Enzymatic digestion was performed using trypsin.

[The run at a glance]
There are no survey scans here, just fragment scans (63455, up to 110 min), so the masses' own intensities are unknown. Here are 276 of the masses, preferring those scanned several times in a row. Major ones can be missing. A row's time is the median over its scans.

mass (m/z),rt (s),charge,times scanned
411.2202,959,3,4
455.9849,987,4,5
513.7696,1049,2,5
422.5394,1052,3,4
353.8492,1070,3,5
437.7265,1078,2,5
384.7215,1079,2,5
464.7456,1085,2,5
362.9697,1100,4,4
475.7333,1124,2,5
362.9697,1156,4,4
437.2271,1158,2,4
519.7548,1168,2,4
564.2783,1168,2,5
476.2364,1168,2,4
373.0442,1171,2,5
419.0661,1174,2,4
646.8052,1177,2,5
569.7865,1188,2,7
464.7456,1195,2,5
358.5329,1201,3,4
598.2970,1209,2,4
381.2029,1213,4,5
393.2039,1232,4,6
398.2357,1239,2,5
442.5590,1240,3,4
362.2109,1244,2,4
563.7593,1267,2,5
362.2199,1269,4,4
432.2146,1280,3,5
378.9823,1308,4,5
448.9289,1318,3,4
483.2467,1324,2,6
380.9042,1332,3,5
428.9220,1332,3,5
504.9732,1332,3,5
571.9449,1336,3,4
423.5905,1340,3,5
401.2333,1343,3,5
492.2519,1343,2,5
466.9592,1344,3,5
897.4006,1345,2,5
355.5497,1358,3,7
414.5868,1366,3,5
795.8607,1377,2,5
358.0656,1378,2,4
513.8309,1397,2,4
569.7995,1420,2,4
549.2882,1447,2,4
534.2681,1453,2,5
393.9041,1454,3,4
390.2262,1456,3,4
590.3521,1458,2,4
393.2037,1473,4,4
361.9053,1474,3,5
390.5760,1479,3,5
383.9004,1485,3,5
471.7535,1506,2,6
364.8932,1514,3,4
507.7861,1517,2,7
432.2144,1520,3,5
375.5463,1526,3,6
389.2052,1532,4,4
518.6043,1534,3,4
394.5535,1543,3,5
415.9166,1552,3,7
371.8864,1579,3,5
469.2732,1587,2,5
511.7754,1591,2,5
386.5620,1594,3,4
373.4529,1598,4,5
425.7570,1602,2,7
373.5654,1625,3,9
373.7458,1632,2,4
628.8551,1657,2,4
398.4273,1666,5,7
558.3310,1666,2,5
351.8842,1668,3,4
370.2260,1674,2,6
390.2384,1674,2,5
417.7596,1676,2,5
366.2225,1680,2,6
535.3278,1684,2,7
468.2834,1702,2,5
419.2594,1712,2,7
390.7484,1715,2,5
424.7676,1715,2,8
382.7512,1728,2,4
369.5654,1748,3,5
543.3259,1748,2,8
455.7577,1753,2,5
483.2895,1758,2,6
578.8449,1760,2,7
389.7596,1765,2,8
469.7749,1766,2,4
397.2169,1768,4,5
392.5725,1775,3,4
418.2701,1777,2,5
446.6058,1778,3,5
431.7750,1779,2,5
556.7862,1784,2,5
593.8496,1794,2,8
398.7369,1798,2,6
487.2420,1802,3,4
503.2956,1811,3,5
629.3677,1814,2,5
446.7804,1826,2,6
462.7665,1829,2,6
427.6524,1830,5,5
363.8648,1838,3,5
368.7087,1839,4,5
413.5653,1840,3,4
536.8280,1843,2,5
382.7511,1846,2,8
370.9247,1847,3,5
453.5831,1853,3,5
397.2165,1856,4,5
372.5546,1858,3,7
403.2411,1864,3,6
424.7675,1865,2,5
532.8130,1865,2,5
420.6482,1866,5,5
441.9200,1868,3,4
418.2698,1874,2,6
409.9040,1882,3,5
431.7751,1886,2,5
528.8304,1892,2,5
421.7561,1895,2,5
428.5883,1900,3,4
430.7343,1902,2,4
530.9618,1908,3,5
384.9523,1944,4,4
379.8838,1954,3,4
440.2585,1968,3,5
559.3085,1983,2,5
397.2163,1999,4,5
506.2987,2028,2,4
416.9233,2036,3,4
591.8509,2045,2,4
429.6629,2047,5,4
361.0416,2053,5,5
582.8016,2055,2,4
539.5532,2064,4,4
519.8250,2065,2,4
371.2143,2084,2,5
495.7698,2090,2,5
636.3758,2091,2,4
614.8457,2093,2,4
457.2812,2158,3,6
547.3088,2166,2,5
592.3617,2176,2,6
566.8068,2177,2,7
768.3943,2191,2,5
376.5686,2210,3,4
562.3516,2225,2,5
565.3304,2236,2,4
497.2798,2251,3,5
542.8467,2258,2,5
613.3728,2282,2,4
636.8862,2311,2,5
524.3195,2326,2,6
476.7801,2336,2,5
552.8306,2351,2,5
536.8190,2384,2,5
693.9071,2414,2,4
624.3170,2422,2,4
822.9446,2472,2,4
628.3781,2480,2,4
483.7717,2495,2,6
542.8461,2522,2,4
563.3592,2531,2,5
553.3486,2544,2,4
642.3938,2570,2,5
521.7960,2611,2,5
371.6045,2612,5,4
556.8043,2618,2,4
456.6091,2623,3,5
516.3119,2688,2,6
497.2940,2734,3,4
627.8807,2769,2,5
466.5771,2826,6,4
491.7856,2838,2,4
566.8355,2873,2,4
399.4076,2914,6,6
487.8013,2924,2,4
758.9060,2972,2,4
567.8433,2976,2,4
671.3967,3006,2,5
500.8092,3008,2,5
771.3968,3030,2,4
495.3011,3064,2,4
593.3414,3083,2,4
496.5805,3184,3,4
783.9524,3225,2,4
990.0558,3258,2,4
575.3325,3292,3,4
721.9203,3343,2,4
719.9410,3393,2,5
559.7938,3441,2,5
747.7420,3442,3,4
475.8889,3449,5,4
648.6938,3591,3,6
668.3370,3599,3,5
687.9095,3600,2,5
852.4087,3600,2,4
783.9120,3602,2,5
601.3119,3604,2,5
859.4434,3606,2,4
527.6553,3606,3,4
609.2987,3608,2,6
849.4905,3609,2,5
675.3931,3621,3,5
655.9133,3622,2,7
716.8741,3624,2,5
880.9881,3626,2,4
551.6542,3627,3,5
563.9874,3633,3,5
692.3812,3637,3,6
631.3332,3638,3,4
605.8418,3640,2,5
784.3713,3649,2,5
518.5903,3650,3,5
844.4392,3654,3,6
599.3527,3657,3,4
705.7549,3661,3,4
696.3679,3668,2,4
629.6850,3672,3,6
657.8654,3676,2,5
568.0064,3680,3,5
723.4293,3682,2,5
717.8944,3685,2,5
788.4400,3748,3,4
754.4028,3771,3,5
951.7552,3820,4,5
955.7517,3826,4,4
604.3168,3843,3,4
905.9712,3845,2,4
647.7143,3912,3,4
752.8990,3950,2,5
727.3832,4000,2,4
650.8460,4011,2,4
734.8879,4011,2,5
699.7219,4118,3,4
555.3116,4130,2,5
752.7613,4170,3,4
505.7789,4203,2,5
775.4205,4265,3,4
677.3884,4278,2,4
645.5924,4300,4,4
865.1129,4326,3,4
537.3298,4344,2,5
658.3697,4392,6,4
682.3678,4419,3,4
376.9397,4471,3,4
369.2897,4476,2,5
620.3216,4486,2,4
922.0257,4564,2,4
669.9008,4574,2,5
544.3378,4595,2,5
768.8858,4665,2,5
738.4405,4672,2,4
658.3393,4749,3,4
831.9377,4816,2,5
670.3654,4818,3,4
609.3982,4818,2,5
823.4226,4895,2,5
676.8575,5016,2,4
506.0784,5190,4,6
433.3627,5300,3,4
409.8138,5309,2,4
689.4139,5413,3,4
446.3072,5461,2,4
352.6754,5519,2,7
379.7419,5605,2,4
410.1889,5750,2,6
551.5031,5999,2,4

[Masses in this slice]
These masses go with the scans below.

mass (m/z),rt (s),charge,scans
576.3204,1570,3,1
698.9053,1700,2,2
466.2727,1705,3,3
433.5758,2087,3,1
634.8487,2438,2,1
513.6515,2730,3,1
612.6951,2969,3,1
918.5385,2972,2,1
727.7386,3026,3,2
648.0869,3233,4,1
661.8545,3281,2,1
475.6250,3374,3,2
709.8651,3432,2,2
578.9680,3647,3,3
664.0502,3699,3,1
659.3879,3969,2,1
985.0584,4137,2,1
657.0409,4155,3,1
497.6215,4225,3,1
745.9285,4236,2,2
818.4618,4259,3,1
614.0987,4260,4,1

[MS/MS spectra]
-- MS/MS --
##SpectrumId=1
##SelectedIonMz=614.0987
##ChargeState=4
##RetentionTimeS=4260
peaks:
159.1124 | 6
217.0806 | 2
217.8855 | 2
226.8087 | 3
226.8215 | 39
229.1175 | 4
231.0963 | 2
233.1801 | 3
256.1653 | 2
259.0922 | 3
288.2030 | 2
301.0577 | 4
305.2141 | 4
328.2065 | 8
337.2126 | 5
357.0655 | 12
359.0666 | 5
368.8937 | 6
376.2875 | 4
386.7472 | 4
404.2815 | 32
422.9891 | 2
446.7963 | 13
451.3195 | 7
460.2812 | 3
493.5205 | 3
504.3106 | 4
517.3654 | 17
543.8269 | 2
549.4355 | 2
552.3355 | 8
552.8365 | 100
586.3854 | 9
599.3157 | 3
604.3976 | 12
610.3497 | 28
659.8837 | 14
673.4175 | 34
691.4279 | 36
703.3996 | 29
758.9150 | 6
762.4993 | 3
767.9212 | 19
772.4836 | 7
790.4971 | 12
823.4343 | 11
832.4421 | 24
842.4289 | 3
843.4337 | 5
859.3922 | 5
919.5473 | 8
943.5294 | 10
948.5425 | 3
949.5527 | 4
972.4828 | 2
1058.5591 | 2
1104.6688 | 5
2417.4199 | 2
Best match: (tmtpro)-VISSVEESVDPDK(tmtpro)TAIR - almost certain, 99%
Ion assignments: [(288.20, "y2"), (446.80, "y5^2"), (504.31, "y6^2"), (1104.67, "y7"), (552.84, "y7^2"), (368.89, "y7^3"), (610.35, "y8^2"), (659.88, "y9^2"), (703.40, "y10^2"), (767.92, "y11^2"), (832.44, "y12^2"), (404.28, "b1"), (517.37, "b2"), (604.40, "b3"), (691.43, "b4"), (790.50, "b5"), (919.55, "b6"), (543.83, "y7-H2O^2"), (758.92, "y11-H2O^2"), (823.43, "y12-H2O^2"), (586.39, "b3-H2O"), (673.42, "b4-H2O"), (772.48, "b5-H2O"), (376.29, "a1"), (762.50, "a5"), (217.08, "internal ES"), (229.12, "internal VE"), (231.10, "internal EE-CO"), (259.09, "internal EE"), (305.21, "tag ion")]

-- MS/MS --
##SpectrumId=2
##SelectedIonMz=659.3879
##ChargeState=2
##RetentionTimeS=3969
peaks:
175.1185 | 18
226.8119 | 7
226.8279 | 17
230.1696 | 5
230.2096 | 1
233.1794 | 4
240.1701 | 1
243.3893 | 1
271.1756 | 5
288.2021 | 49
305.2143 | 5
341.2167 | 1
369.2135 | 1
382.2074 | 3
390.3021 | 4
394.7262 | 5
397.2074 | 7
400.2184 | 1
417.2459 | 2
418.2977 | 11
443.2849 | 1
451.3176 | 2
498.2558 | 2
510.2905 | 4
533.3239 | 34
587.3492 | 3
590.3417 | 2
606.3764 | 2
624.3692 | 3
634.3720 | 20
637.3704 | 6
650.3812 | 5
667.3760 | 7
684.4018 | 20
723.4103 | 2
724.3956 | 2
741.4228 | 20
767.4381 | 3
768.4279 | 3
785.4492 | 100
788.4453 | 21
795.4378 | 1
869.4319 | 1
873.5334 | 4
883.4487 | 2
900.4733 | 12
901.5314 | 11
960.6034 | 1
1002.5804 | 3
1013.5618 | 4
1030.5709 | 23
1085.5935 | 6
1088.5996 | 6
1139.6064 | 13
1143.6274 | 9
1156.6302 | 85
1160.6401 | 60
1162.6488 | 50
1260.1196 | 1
Best match: (tmtpro)-LDTPGLEIR - almost certain, 99%
Ion assignments: [(175.12, "y1"), (288.20, "y2"), (417.25, "y3"), (587.35, "y5"), (684.40, "y6"), (785.45, "y7"), (900.47, "y8"), (418.30, "b1"), (533.32, "b2"), (634.37, "b3"), (788.45, "b5"), (901.53, "b6"), (1030.57, "b7"), (271.18, "y2-NH3"), (400.22, "y3-NH3"), (667.38, "y6-NH3"), (767.44, "y7-H2O"), (768.43, "y7-NH3"), (883.45, "y8-NH3"), (390.30, "a1"), (606.38, "a3"), (873.53, "a6"), (1002.58, "a7"), (650.38, "prec-H2O^2"), (369.21, "internal TPGL"), (397.21, "internal PGLE"), (510.29, "internal PGLEI"), (305.21, "tag ion")]

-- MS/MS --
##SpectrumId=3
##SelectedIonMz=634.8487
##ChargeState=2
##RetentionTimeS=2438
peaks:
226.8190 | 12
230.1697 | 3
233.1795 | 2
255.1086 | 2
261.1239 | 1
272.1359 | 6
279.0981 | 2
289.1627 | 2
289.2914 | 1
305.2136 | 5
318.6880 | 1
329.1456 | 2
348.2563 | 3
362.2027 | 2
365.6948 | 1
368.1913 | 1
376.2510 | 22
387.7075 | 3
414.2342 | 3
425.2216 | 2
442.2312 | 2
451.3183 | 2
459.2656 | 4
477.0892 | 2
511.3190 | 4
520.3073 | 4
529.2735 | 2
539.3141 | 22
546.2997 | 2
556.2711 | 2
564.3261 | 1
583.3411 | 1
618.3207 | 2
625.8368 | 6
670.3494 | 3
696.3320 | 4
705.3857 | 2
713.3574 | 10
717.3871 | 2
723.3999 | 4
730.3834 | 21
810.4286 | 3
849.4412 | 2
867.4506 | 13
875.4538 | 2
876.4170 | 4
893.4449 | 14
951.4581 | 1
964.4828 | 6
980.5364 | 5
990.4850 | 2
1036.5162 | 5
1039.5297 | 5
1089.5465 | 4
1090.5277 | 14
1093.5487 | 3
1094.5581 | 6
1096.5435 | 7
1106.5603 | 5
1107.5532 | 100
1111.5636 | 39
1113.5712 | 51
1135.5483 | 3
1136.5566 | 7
Best match: (tmtpro)-AYPSSGLNR - almost certain, 99%
Ion assignments: [(289.16, "y2"), (459.27, "y4"), (546.30, "y5"), (730.38, "y7"), (365.69, "y7^2"), (893.44, "y8"), (376.25, "b1"), (539.31, "b2"), (723.40, "b4"), (810.43, "b5"), (867.45, "b6"), (980.54, "b7"), (272.14, "y2-NH3"), (529.27, "y5-NH3"), (713.36, "y7-NH3"), (876.42, "y8-NH3"), (705.39, "b4-H2O"), (849.44, "b6-H2O"), (348.26, "a1"), (511.32, "a2"), (625.84, "prec-H2O^2"), (329.15, "internal PSSG"), (442.23, "internal PSSGL"), (556.27, "internal PSSGLN"), (305.21, "tag ion")]

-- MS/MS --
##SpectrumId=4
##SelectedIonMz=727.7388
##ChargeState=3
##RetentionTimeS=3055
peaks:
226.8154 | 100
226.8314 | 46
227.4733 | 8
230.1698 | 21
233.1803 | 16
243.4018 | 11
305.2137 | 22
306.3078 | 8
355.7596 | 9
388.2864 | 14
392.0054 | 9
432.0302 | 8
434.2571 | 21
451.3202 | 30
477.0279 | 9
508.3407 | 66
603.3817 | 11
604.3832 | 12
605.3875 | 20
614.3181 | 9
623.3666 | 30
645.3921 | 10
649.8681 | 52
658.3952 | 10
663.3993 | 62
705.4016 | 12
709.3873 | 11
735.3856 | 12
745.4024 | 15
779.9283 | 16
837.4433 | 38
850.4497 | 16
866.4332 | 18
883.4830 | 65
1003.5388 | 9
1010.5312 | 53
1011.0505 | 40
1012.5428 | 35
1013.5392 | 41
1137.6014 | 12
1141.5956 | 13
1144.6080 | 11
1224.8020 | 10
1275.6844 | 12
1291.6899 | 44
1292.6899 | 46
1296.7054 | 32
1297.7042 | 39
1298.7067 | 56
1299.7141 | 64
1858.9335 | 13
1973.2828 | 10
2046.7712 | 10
Best match: (tmtpro)-ETEAMK(tmtpro)PYN(deam)GK(tmtpro) - almost certain, 99%
Ion assignments: [(451.32, "y1"), (508.34, "y2"), (623.37, "y3"), (883.48, "y5"), (658.40, "y6^2"), (434.26, "b1"), (735.39, "b4"), (866.43, "b5"), (649.87, "b6^2"), (779.93, "b8^2"), (837.44, "b9^2"), (305.21, "tag ion")]

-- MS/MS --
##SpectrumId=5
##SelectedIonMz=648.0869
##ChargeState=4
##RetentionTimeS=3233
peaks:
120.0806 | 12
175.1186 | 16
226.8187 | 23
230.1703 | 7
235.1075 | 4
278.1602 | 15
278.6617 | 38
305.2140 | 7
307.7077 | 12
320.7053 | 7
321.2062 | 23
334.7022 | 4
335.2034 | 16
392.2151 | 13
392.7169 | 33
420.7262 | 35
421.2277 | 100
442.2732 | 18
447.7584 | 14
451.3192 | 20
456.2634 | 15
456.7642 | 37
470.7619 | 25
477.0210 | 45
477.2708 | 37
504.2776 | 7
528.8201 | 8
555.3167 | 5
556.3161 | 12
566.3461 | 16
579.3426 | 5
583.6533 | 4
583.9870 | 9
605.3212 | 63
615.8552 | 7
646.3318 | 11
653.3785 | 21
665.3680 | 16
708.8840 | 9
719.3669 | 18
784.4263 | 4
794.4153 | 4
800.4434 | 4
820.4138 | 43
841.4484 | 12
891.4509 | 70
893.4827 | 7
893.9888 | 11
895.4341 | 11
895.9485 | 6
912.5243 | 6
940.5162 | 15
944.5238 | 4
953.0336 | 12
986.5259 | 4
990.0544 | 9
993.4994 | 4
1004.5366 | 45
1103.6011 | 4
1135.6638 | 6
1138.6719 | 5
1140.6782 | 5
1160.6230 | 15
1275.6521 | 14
Best match: (tmtpro)-GK(tmtpro)DFTGDSNGSDFSDK(tmtpro) - highly likely, 90%
Ion assignments: [(451.32, "y1"), (566.35, "y2"), (653.38, "y3"), (800.44, "y4"), (528.82, "b4^2"), (579.34, "b5^2"), (665.37, "b7^2"), (708.88, "b8^2"), (794.42, "b10^2"), (392.22, "y4-NH3^2"), (120.08, "immonium F"), (305.21, "tag ion")]
Likely interfering peptide: (tmtpro)-HNIDGVIATNTTLDR/3 at m/z 648.69, with y1 175.12, y4 504.28, b2 556.32, y5 605.32, y6 719.37, b4 784.43, y7 820.41, b5 841.45, y8 891.45, b6 940.52, y9 1004.54, y10 1103.60, y11 1160.62, y12 1275.65

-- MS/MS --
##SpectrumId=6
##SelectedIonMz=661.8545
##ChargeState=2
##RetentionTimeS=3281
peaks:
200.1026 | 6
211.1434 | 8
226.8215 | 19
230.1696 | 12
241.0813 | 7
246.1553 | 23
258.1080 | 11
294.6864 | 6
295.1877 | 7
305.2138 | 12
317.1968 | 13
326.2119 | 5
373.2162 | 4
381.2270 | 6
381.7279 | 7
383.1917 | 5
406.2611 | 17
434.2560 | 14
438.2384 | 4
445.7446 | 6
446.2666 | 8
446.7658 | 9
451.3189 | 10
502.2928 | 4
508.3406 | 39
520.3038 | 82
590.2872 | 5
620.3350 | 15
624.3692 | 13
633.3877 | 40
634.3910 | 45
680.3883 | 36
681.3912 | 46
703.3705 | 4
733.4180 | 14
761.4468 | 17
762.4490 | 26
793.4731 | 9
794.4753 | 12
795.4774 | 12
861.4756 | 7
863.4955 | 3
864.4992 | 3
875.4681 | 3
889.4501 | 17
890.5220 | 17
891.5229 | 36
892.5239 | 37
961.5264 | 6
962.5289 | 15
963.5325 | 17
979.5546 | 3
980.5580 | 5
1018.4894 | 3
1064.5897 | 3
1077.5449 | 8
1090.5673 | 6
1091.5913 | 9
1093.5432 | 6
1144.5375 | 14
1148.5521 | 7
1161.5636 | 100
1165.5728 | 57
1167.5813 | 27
Best match: (tmtpro)-EWLQSEAR - highly likely, 90%
Ion assignments: [(246.16, "y2"), (590.29, "y5"), (703.37, "y6"), (889.45, "y7"), (434.26, "b1"), (620.34, "b2"), (733.42, "b3"), (861.48, "b4"), (1077.54, "b6"), (406.26, "a1"), (305.21, "tag ion")]

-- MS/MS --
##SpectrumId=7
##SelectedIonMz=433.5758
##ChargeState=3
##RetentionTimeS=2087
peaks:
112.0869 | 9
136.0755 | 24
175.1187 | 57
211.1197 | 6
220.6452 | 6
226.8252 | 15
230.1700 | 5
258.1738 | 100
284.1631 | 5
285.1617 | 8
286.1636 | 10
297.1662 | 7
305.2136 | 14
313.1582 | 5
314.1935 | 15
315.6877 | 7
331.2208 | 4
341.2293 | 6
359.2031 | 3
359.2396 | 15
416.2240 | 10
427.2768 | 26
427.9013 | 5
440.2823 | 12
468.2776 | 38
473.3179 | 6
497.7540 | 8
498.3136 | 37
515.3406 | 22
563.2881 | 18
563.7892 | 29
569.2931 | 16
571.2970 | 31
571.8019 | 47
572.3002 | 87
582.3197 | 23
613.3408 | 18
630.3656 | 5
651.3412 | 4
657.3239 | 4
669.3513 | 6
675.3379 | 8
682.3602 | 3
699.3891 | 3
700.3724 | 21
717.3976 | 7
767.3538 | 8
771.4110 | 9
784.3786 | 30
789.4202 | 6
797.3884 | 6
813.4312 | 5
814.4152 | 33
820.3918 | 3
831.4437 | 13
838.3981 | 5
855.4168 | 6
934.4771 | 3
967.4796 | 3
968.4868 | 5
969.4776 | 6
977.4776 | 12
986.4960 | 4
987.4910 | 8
Best match: (tmtpro)-YNSDALRR - almost certain, 99%
Ion assignments: [(175.12, "y1"), (331.22, "y2"), (515.34, "y4"), (258.17, "y4^2"), (630.37, "y5"), (315.69, "y5^2"), (717.40, "y6"), (359.20, "y6^2"), (831.44, "y7"), (416.22, "y7^2"), (468.28, "b1"), (582.32, "b2"), (669.35, "b3"), (784.38, "b4"), (855.42, "b5"), (314.19, "y2-NH3"), (427.28, "y3-NH3"), (498.31, "y4-NH3"), (613.34, "y5-NH3"), (699.39, "y6-H2O"), (700.37, "y6-NH3"), (813.43, "y7-H2O"), (814.42, "y7-NH3"), (651.34, "b3-H2O"), (767.35, "b4-NH3"), (440.28, "a1"), (427.90, "prec-NH3^3"), (341.23, "internal ALR"), (112.09, "immonium R-NH3"), (136.08, "immonium Y"), (305.21, "tag ion")]

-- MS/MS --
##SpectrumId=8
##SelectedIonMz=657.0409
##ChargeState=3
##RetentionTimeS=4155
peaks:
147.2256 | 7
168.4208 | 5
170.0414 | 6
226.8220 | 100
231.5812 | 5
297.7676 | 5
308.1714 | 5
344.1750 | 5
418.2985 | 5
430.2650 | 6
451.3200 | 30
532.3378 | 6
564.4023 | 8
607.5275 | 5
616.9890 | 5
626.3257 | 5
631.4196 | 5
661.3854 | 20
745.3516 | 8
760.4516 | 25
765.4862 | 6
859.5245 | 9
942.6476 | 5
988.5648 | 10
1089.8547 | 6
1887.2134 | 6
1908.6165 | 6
Best match: (tmtpro)-IDQVVESESNLK(tmtpro) - almost certain, 99%
Ion assignments: [(451.32, "y1"), (564.40, "y2"), (765.49, "y4"), (418.30, "b1"), (661.39, "b3"), (760.45, "b4"), (859.52, "b5"), (988.56, "b6")]

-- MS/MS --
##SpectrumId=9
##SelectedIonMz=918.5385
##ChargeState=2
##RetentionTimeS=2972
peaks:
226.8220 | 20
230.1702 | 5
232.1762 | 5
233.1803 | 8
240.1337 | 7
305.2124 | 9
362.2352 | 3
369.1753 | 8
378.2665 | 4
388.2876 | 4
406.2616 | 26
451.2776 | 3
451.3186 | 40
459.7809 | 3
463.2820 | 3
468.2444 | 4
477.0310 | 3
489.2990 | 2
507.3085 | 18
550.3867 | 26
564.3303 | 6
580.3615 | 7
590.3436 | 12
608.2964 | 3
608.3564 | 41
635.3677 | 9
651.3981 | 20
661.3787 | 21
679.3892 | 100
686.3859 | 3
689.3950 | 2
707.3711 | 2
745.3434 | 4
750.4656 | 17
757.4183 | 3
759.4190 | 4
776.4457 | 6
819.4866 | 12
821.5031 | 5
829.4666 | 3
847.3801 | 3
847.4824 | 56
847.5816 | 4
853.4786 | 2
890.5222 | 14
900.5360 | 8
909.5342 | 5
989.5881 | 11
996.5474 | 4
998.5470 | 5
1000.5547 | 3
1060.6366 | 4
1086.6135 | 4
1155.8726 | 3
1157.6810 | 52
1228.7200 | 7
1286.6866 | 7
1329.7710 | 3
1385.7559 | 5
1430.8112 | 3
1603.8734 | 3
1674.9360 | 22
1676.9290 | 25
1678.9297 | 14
Best match: (tmtpro)-TTTAPAAPAAEVK(tmtpro) - almost certain, 99%
Ion assignments: [(451.32, "y1"), (550.39, "y2"), (750.47, "y4"), (821.50, "y5"), (459.78, "y6^2"), (989.59, "y7"), (1060.64, "y8"), (1157.68, "y9"), (1228.72, "y10"), (1329.77, "y11"), (1430.81, "y12"), (406.26, "b1"), (507.31, "b2"), (608.36, "b3"), (679.39, "b4"), (776.45, "b5"), (847.48, "b6"), (1086.61, "b9"), (1286.69, "b11"), (1385.76, "b12"), (489.30, "b2-H2O"), (590.34, "b3-H2O"), (661.38, "b4-H2O"), (829.47, "b6-H2O"), (378.27, "a1"), (580.36, "a3"), (651.40, "a4"), (819.49, "a6"), (909.53, "prec-H2O^2"), (240.13, "internal APA"), (369.18, "internal PAAE"), (468.24, "internal PAAEV"), (305.21, "tag ion")]

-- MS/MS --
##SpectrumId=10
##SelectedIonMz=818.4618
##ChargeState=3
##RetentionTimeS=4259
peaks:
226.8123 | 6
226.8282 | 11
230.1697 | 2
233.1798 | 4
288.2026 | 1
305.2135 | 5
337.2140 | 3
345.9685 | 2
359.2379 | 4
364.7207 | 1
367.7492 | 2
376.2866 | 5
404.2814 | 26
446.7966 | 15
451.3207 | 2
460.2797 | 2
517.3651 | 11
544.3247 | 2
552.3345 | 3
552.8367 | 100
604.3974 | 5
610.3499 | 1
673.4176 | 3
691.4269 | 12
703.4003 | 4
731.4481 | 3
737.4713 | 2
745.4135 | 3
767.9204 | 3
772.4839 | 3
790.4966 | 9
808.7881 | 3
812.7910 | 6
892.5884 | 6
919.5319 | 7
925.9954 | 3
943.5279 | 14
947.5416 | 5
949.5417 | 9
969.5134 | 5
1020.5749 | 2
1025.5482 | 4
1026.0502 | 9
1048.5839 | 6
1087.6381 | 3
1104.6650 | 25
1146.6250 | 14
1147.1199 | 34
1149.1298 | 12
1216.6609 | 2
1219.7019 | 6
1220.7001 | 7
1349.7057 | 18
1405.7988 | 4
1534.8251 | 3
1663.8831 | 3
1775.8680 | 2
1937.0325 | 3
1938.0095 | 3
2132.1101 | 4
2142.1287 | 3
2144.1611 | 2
Same neutral mass as scan 1, in a different charge state and at about the same time. Recurring here: that scan's b6, y2, y5^2, y7, y7^2, y8^2, y10^2 and y11^2.
Best match: (tmtpro)-VISSVEESVDPDK(tmtpro)TAIR - almost certain, 99%
Ion assignments: [(288.20, "y2"), (359.24, "y3"), (892.59, "y5"), (446.80, "y5^2"), (1104.67, "y7"), (552.84, "y7^2"), (1219.70, "y8"), (610.35, "y8^2"), (1405.80, "y10"), (703.40, "y10^2"), (1534.83, "y11"), (767.92, "y11^2"), (1663.88, "y12"), (1025.55, "y16^2"), (404.28, "b1"), (517.37, "b2"), (604.40, "b3"), (691.43, "b4"), (790.50, "b5"), (919.53, "b6"), (1048.58, "b7"), (1349.71, "b10"), (1087.64, "y7-NH3"), (544.32, "y7-NH3^2"), (673.42, "b4-H2O"), (772.48, "b5-H2O"), (1216.66, "b9-H2O"), (376.29, "a1"), (812.79, "prec-NH3^3"), (305.21, "tag ion"), (1026.05, "y16^2 13C"), (1220.70, "y8 13C")]

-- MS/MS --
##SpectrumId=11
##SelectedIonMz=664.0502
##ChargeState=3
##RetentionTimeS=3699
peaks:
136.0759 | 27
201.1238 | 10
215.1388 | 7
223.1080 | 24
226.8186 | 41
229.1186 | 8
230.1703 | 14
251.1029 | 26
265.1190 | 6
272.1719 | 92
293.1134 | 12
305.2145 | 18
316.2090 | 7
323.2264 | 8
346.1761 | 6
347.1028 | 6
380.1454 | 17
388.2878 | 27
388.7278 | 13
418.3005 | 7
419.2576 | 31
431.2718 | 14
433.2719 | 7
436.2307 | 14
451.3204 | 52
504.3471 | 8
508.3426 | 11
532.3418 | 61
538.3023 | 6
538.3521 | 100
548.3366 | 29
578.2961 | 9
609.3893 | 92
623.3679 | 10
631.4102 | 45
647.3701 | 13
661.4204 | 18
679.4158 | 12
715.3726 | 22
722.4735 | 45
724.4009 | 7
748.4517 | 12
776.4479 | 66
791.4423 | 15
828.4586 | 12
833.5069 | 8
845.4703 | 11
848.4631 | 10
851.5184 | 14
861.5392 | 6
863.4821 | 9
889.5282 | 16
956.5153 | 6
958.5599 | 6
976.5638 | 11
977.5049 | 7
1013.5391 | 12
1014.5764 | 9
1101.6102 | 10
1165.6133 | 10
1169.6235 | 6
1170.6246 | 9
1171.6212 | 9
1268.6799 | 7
Best match: LDK(tmtpro)DISYELASK(tmtpro) - almost certain, 99%
Ion assignments: [(451.32, "y1"), (538.35, "y2"), (609.39, "y3"), (722.47, "y4"), (851.52, "y5"), (1014.58, "y6"), (1101.61, "y7"), (229.12, "b2"), (661.42, "b3"), (776.45, "b4"), (388.73, "b4^2"), (889.53, "b5"), (976.56, "b6"), (1268.68, "b8"), (833.51, "y5-H2O"), (958.56, "b6-H2O"), (201.12, "a2"), (748.45, "a4"), (861.54, "a5"), (223.11, "internal SY-CO"), (251.10, "internal SY"), (265.12, "internal YE-CO"), (293.11, "internal YE"), (380.15, "internal SYE"), (548.34, "internal DK(tmtpro)"), (136.08, "immonium Y"), (305.21, "tag ion")]

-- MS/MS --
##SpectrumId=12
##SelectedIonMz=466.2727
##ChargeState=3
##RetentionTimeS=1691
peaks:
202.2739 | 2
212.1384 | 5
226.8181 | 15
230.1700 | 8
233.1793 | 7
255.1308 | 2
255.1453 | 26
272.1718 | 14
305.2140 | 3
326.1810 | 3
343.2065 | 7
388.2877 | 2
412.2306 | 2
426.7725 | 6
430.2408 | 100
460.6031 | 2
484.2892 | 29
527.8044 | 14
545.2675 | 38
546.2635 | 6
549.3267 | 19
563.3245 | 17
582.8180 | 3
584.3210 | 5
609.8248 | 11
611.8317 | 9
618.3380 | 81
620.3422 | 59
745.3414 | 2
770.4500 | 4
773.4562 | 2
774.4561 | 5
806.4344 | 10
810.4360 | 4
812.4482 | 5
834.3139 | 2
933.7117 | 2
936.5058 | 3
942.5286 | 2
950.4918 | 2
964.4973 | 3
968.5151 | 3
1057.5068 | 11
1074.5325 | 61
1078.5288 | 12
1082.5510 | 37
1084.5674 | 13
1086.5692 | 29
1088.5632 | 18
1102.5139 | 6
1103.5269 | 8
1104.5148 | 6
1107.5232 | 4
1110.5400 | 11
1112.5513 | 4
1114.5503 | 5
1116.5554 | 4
Best match: (tmtpro)-K(tmtpro)DDSAPR - highly likely, 95%
Ion assignments: [(272.17, "y2"), (343.21, "y3"), (430.24, "y4"), (545.27, "y5"), (426.77, "b2^2"), (484.29, "b3^2"), (527.80, "b4^2"), (563.32, "b5^2"), (255.15, "y2-NH3"), (326.18, "y3-NH3"), (412.23, "y4-H2O"), (305.21, "tag ion")]

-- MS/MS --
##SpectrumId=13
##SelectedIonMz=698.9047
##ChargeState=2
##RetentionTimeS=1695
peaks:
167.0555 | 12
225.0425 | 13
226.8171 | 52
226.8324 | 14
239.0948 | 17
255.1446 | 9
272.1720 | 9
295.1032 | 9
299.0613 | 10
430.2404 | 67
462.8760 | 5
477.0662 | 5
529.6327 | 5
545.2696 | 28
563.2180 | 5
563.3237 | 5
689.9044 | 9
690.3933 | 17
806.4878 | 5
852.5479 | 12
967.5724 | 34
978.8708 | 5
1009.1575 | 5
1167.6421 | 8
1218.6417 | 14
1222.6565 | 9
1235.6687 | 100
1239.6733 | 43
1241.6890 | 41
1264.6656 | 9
Same neutral mass as scan 12, at another charge and at about the same time. Recurring here: scan 12's b5^2, y2, y4 and y5.
Best match: (tmtpro)-K(tmtpro)DDSAPR - more likely than not, 75%
Ion assignments: [(272.17, "y2"), (430.24, "y4"), (545.27, "y5"), (852.55, "b2"), (967.57, "b3"), (563.32, "b5^2"), (255.14, "y2-NH3"), (689.90, "prec-H2O^2"), (690.39, "prec-NH3^2")]

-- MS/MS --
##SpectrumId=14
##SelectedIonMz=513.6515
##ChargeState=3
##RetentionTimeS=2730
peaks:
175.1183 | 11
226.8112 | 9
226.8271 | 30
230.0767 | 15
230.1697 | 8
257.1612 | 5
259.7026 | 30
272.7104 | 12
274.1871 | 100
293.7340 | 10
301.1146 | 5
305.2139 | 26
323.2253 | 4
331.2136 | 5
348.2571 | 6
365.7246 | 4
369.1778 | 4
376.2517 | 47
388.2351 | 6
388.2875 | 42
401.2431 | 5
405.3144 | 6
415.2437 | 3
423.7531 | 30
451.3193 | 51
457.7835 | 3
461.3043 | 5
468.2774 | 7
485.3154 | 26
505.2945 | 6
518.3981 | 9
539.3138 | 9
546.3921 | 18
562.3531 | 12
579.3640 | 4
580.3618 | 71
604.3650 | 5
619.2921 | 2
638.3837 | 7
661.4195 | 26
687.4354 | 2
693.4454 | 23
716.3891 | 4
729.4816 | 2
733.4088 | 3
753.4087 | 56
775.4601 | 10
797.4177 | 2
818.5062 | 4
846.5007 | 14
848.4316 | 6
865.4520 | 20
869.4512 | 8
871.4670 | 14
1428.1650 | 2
Best match: K(tmtpro)IDNALEK(tmtpro) - highly likely, 90%
Ion assignments: [(451.32, "y1"), (580.36, "y2"), (693.45, "y3"), (546.39, "b2"), (661.42, "b3"), (331.21, "b3^2"), (775.46, "b4"), (388.24, "b4^2"), (846.50, "b5"), (423.75, "b5^2"), (562.35, "y2-H2O"), (415.24, "b5-NH3^2"), (405.31, "a1"), (518.40, "a2"), (818.51, "a5"), (301.11, "internal DNA"), (305.21, "tag ion")]

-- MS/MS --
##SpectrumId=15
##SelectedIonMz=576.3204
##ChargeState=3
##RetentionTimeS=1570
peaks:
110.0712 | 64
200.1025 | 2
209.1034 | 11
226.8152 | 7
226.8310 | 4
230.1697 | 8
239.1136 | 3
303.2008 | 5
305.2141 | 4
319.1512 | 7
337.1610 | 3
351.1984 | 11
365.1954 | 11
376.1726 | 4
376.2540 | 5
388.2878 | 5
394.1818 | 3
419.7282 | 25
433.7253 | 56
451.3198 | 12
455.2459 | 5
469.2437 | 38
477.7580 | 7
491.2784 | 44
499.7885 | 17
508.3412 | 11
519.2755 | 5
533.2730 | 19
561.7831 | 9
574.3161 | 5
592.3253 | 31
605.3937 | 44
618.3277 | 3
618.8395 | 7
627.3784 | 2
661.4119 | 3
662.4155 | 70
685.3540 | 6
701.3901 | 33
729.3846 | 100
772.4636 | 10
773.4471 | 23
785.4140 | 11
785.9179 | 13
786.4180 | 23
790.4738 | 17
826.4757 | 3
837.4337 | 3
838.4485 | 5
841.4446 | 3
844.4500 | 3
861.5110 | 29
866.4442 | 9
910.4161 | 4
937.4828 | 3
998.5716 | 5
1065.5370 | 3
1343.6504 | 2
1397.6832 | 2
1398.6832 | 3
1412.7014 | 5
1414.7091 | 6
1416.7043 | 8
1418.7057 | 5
Best match: (tmtpro)-ADTHHAQGPGK(tmtpro) - almost certain, 99%
Ion assignments: [(451.32, "y1"), (508.34, "y2"), (605.39, "y3"), (303.20, "y3^2"), (662.42, "y4"), (790.47, "y5"), (861.51, "y6"), (998.57, "y7"), (499.79, "y7^2"), (618.84, "y9^2"), (376.25, "b1"), (491.28, "b2"), (592.33, "b3"), (729.38, "b4"), (365.20, "b4^2"), (866.44, "b5"), (433.73, "b5^2"), (937.48, "b6"), (469.24, "b6^2"), (1065.54, "b7"), (533.27, "b7^2"), (561.78, "b8^2"), (773.45, "y5-NH3"), (574.32, "b3-H2O"), (701.39, "a4"), (838.45, "a5"), (200.10, "internal AQ"), (209.10, "internal HA"), (239.11, "internal TH"), (337.16, "internal HAQ"), (376.17, "internal THH"), (394.18, "internal HAQG"), (110.07, "immonium H"), (305.21, "tag ion")]

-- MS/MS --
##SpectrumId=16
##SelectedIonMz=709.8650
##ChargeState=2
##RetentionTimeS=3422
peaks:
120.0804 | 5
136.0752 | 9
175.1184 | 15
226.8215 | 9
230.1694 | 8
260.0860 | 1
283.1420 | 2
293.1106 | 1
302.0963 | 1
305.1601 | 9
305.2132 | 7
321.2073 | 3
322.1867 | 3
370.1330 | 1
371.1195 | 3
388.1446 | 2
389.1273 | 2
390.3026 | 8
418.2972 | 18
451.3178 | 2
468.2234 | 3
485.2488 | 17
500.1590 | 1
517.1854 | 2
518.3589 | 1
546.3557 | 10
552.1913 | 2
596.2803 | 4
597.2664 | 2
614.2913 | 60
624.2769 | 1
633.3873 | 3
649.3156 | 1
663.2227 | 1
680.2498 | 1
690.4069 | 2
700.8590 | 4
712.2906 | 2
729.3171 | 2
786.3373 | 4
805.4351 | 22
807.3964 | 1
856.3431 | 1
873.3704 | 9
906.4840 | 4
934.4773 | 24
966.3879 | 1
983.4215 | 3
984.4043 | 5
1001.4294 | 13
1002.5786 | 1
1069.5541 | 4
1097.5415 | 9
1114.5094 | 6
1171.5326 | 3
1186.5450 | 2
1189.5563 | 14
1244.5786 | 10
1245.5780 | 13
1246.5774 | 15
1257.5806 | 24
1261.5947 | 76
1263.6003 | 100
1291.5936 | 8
Best match: (tmtpro)-LQSGDEYFR - almost certain, 99%
Ion assignments: [(175.12, "y1"), (322.19, "y2"), (485.25, "y3"), (614.29, "y4"), (729.32, "y5"), (786.34, "y6"), (873.37, "y7"), (1001.43, "y8"), (418.30, "b1"), (546.36, "b2"), (633.39, "b3"), (690.41, "b4"), (805.44, "b5"), (934.48, "b6"), (1097.54, "b7"), (305.16, "y2-NH3"), (468.22, "y3-NH3"), (596.28, "y4-H2O"), (597.27, "y4-NH3"), (712.29, "y5-NH3"), (856.34, "y7-NH3"), (983.42, "y8-H2O"), (984.40, "y8-NH3"), (390.30, "a1"), (518.36, "a2"), (906.48, "a6"), (700.86, "prec-H2O^2"), (260.09, "internal SGD"), (293.11, "internal EY"), (302.10, "internal GDE"), (388.14, "internal QSGD"), (389.13, "internal SGDE"), (120.08, "immonium F"), (136.08, "immonium Y"), (305.21, "tag ion")]

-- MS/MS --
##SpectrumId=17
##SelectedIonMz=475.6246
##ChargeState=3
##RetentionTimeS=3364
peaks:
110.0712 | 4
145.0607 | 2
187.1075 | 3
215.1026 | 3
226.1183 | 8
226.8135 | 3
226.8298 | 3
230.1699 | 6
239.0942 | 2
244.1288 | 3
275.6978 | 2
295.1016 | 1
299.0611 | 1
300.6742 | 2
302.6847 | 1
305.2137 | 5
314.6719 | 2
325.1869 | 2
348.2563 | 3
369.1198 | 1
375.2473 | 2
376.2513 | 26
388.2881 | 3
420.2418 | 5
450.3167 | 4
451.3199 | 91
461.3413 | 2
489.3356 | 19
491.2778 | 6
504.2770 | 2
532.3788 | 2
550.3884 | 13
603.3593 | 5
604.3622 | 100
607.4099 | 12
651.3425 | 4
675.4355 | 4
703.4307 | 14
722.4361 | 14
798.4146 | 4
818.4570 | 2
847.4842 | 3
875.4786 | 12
Best match: (tmtpro)-AIDVN(deam)GVK(tmtpro) - almost certain, 99%
Ion assignments: [(451.32, "y1"), (550.39, "y2"), (275.70, "y2^2"), (607.41, "y3"), (722.44, "y4"), (376.25, "b1"), (489.34, "b2"), (604.36, "b3"), (703.43, "b4"), (818.46, "b5"), (875.48, "b6"), (532.38, "y2-H2O"), (348.26, "a1"), (461.34, "a2"), (675.44, "a4"), (847.48, "a6"), (187.11, "internal DV-CO"), (215.10, "internal DV"), (305.21, "tag ion")]

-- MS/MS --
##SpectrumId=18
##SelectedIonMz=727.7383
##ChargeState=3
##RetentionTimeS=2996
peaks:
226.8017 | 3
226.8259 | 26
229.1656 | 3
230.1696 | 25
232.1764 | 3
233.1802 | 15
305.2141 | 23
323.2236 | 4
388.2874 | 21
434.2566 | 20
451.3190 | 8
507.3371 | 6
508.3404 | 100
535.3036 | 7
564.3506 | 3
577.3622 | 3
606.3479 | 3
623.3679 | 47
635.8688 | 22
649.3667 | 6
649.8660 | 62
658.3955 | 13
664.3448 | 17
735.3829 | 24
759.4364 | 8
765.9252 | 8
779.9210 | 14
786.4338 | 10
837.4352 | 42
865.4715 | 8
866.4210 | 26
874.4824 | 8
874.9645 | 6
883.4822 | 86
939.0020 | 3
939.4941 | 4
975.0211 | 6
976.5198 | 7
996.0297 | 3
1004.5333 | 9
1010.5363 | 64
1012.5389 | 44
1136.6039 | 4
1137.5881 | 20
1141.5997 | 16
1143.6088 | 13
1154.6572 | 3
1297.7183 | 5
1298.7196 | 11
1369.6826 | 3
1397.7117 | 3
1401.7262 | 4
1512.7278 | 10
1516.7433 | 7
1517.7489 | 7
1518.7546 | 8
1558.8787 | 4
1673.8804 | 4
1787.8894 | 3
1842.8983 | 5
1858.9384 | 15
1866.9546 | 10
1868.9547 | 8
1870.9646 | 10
The same precursor as scan 4. Shared peaks include that scan's b6^2, b8^2, b9^2, y1, y2, y3, y5 and y6^2.
Best match: (tmtpro)-ETEAMK(tmtpro)PYN(deam)GK(tmtpro) - almost certain, 99%
Ion assignments: [(451.32, "y1"), (508.34, "y2"), (623.37, "y3"), (786.43, "y4"), (883.48, "y5"), (658.40, "y6^2"), (759.44, "y8^2"), (874.48, "y10^2"), (434.26, "b1"), (535.30, "b2"), (664.34, "b3"), (735.38, "b4"), (866.42, "b5"), (1298.72, "b6"), (649.87, "b6^2"), (779.92, "b8^2"), (1673.88, "b9"), (837.44, "b9^2"), (865.47, "y10-H2O^2"), (564.35, "internal MK(tmtpro)"), (305.21, "tag ion")]

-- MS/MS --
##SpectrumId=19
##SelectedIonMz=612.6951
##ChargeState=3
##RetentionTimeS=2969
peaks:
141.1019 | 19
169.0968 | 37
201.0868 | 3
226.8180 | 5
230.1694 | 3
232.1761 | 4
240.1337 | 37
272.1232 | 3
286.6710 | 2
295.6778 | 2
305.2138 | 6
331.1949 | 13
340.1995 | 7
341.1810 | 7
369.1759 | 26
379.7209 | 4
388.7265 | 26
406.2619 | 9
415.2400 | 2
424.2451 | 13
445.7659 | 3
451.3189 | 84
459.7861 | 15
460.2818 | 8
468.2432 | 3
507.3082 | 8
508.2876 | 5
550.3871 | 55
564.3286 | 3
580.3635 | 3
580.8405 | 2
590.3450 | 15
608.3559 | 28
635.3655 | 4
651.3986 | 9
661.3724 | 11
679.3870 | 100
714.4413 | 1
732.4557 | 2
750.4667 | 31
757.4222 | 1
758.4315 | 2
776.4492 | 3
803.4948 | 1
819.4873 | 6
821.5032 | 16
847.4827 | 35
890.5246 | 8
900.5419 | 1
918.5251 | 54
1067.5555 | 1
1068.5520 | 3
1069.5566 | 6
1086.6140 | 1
Same neutral mass as scan 9, at another charge and at about the same time. The peaks in common include scan 9's b5, b6, b9, y1, y2, y4, y5 and y6^2.
Best match: (tmtpro)-TTTAPAAPAAEVK(tmtpro) - almost certain, 99%
Ion assignments: [(451.32, "y1"), (550.39, "y2"), (750.47, "y4"), (821.50, "y5"), (459.79, "y6^2"), (406.26, "b1"), (507.31, "b2"), (608.36, "b3"), (679.39, "b4"), (776.45, "b5"), (847.48, "b6"), (918.53, "b7"), (1086.61, "b9"), (732.46, "y4-H2O"), (803.49, "y5-H2O"), (900.54, "y6-H2O"), (590.35, "b3-H2O"), (758.43, "b5-H2O"), (580.36, "a3"), (651.40, "a4"), (819.49, "a6"), (890.52, "a7"), (141.10, "internal AP-CO"), (169.10, "internal AP"), (201.09, "internal AE"), (240.13, "internal APA"), (272.12, "internal AAE"), (341.18, "internal TAPA"), (369.18, "internal PAAE"), (468.24, "internal PAAEV"), (305.21, "tag ion")]

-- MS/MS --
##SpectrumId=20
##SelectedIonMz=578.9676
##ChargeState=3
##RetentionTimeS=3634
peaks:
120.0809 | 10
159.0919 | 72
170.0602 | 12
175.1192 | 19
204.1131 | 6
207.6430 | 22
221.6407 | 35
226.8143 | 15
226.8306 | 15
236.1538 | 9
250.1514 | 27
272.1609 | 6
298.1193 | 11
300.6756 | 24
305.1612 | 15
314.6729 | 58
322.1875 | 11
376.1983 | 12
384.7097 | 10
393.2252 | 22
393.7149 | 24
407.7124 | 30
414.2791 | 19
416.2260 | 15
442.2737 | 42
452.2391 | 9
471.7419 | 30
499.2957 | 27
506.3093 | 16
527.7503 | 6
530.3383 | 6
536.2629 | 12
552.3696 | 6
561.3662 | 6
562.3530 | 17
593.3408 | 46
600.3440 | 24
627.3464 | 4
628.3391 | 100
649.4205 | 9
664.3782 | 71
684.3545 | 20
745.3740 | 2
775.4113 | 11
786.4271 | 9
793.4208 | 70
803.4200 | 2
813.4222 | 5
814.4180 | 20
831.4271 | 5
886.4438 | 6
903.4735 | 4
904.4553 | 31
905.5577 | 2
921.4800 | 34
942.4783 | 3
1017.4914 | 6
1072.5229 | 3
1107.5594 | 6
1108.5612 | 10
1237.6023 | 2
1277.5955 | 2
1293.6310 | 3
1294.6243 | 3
Best match: (tmtpro)-HGEWQEASLAFR - almost certain, 99%
Ion assignments: [(175.12, "y1"), (322.19, "y2"), (393.23, "y3"), (506.31, "y4"), (593.34, "y5"), (664.38, "y6"), (793.42, "y7"), (921.48, "y8"), (1107.56, "y9"), (1293.63, "y11"), (442.27, "b1"), (221.64, "b1^2"), (499.30, "b2"), (250.15, "b2^2"), (628.34, "b3"), (314.67, "b3^2"), (814.42, "b4"), (407.71, "b4^2"), (942.48, "b5"), (471.74, "b5^2"), (536.26, "b6^2"), (305.16, "y2-NH3"), (376.20, "y3-NH3"), (775.41, "y7-H2O"), (903.47, "y8-H2O"), (904.46, "y8-NH3"), (452.24, "y8-H2O^2"), (527.75, "b6-NH3^2"), (414.28, "a1"), (600.34, "a3"), (786.43, "a4"), (272.16, "internal ASL"), (120.08, "immonium F"), (159.09, "immonium W"), (1294.62, "y11 13C")]

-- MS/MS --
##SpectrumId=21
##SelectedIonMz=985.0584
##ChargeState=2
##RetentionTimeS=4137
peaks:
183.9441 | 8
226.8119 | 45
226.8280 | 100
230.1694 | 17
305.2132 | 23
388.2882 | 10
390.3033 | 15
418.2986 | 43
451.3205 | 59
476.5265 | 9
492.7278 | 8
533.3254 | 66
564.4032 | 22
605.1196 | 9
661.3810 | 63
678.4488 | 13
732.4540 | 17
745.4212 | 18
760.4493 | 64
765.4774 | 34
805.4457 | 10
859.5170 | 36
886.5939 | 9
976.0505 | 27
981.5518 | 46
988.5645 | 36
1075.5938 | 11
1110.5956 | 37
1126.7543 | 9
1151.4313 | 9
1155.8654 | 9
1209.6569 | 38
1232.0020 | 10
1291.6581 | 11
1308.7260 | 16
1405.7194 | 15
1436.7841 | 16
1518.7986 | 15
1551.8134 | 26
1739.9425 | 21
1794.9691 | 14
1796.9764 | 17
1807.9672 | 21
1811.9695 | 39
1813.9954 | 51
The same neutral mass as scan 8, in a different charge state and at about the same time. The peaks in common include scan 8's b1, b3, b4, b5, b6, y1, y2 and y4.
Best match: (tmtpro)-IDQVVESESNLK(tmtpro) - almost certain, 99%
Ion assignments: [(451.32, "y1"), (564.40, "y2"), (678.45, "y3"), (765.48, "y4"), (981.55, "y6"), (1110.60, "y7"), (1209.66, "y8"), (1308.73, "y9"), (1436.78, "y10"), (1551.81, "y11"), (418.30, "b1"), (533.33, "b2"), (661.38, "b3"), (760.45, "b4"), (859.52, "b5"), (988.56, "b6"), (1075.59, "b7"), (1291.66, "b9"), (1405.72, "b10"), (1518.80, "b11"), (390.30, "a1"), (732.45, "a4"), (976.05, "prec-H2O^2"), (305.21, "tag ion")]

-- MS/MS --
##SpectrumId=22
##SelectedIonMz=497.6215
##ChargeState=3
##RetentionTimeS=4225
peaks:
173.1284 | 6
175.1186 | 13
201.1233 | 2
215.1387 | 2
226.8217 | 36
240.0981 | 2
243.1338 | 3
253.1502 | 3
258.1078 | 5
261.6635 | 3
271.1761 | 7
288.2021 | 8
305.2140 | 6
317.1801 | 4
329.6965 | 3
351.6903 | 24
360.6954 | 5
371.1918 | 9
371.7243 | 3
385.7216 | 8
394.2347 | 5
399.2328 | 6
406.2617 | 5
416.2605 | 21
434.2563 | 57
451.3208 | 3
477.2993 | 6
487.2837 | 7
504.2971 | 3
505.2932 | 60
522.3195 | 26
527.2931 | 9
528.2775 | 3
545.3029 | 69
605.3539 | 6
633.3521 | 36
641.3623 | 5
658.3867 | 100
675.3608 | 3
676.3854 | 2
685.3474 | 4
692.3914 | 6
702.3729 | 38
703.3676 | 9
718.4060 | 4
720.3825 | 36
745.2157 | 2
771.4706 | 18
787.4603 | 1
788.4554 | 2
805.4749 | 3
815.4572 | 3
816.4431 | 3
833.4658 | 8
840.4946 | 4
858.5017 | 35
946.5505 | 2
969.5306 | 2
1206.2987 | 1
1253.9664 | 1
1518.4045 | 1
Best match: (tmtpro)-EAQSLLEQIR - almost certain, 99%
Ion assignments: [(175.12, "y1"), (288.20, "y2"), (416.26, "y3"), (545.30, "y4"), (658.39, "y5"), (329.70, "y5^2"), (771.47, "y6"), (858.50, "y7"), (434.26, "b1"), (505.29, "b2"), (633.35, "b3"), (720.38, "b4"), (833.47, "b5"), (946.55, "b6"), (271.18, "y2-NH3"), (399.23, "y3-NH3"), (527.29, "y4-H2O"), (528.28, "y4-NH3"), (641.36, "y5-NH3"), (840.49, "y7-H2O"), (969.53, "y8-NH3"), (487.28, "b2-H2O"), (702.37, "b4-H2O"), (815.46, "b5-H2O"), (816.44, "b5-NH3"), (406.26, "a1"), (477.30, "a2"), (605.35, "a3"), (692.39, "a4"), (805.47, "a5"), (173.13, "internal SL-CO"), (201.12, "internal SL"), (215.14, "internal LE-CO"), (240.10, "internal EQ-H2O"), (243.13, "internal LE"), (258.11, "internal EQ"), (371.19, "internal LEQ"), (305.21, "tag ion")]

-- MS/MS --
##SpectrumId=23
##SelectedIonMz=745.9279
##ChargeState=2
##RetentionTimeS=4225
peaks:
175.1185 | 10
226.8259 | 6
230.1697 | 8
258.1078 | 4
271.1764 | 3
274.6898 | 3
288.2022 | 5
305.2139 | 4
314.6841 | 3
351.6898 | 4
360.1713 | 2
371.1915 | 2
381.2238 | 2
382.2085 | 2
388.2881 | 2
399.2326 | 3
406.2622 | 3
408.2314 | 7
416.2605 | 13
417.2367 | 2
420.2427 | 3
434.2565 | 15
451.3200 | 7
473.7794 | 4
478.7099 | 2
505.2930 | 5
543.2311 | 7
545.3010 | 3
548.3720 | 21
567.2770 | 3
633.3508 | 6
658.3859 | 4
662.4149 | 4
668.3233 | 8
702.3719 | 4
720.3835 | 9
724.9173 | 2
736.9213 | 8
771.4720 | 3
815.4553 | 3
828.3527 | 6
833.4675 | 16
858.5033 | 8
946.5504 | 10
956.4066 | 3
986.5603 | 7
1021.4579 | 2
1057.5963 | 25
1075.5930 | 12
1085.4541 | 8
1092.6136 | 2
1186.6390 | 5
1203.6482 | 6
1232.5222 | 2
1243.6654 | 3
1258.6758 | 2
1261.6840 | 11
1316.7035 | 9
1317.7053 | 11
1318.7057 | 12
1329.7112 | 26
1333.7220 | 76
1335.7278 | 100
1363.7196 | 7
Same neutral mass as scan 22, at another charge and at about the same time. Recurring here: that scan's b6, y1, y2, y3, y4, y5, y6 and y7.
Best match: (tmtpro)-EAQSLLEQIR - almost certain, 99%
Ion assignments: [(175.12, "y1"), (288.20, "y2"), (416.26, "y3"), (545.30, "y4"), (658.39, "y5"), (771.47, "y6"), (858.50, "y7"), (986.56, "y8"), (1057.60, "y9"), (434.26, "b1"), (505.29, "b2"), (633.35, "b3"), (720.38, "b4"), (833.47, "b5"), (946.55, "b6"), (1075.59, "b7"), (1203.65, "b8"), (271.18, "y2-NH3"), (399.23, "y3-NH3"), (702.37, "b4-H2O"), (815.46, "b5-H2O"), (406.26, "a1"), (736.92, "prec-H2O^2"), (371.19, "internal LEQ"), (305.21, "tag ion")]

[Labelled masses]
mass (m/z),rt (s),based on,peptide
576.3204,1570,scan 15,(tmtpro)-ADTHHAQGPGK(tmtpro)
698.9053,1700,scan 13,(tmtpro)-K(tmtpro)DDSAPR (uncertain)
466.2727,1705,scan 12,(tmtpro)-K(tmtpro)DDSAPR
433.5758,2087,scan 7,(tmtpro)-YNSDALRR
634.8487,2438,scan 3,(tmtpro)-AYPSSGLNR
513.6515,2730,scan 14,K(tmtpro)IDNALEK(tmtpro)
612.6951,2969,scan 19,(tmtpro)-TTTAPAAPAAEVK(tmtpro)
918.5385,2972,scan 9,(tmtpro)-TTTAPAAPAAEVK(tmtpro)
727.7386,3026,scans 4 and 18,(tmtpro)-ETEAMK(tmtpro)PYN(deam)GK(tmtpro)
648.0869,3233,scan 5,(tmtpro)-GK(tmtpro)DFTGDSNGSDFSDK(tmtpro)
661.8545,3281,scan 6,(tmtpro)-EWLQSEAR
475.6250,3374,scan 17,(tmtpro)-AIDVN(deam)GVK(tmtpro)
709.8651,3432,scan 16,(tmtpro)-LQSGDEYFR
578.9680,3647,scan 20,(tmtpro)-HGEWQEASLAFR
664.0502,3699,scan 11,LDK(tmtpro)DISYELASK(tmtpro)
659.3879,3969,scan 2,(tmtpro)-LDTPGLEIR
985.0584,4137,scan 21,(tmtpro)-IDQVVESESNLK(tmtpro)
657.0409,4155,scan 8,(tmtpro)-IDQVVESESNLK(tmtpro)
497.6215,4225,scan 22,(tmtpro)-EAQSLLEQIR
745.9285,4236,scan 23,(tmtpro)-EAQSLLEQIR
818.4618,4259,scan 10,(tmtpro)-VISSVEESVDPDK(tmtpro)TAIR
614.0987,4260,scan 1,(tmtpro)-VISSVEESVDPDK(tmtpro)TAIR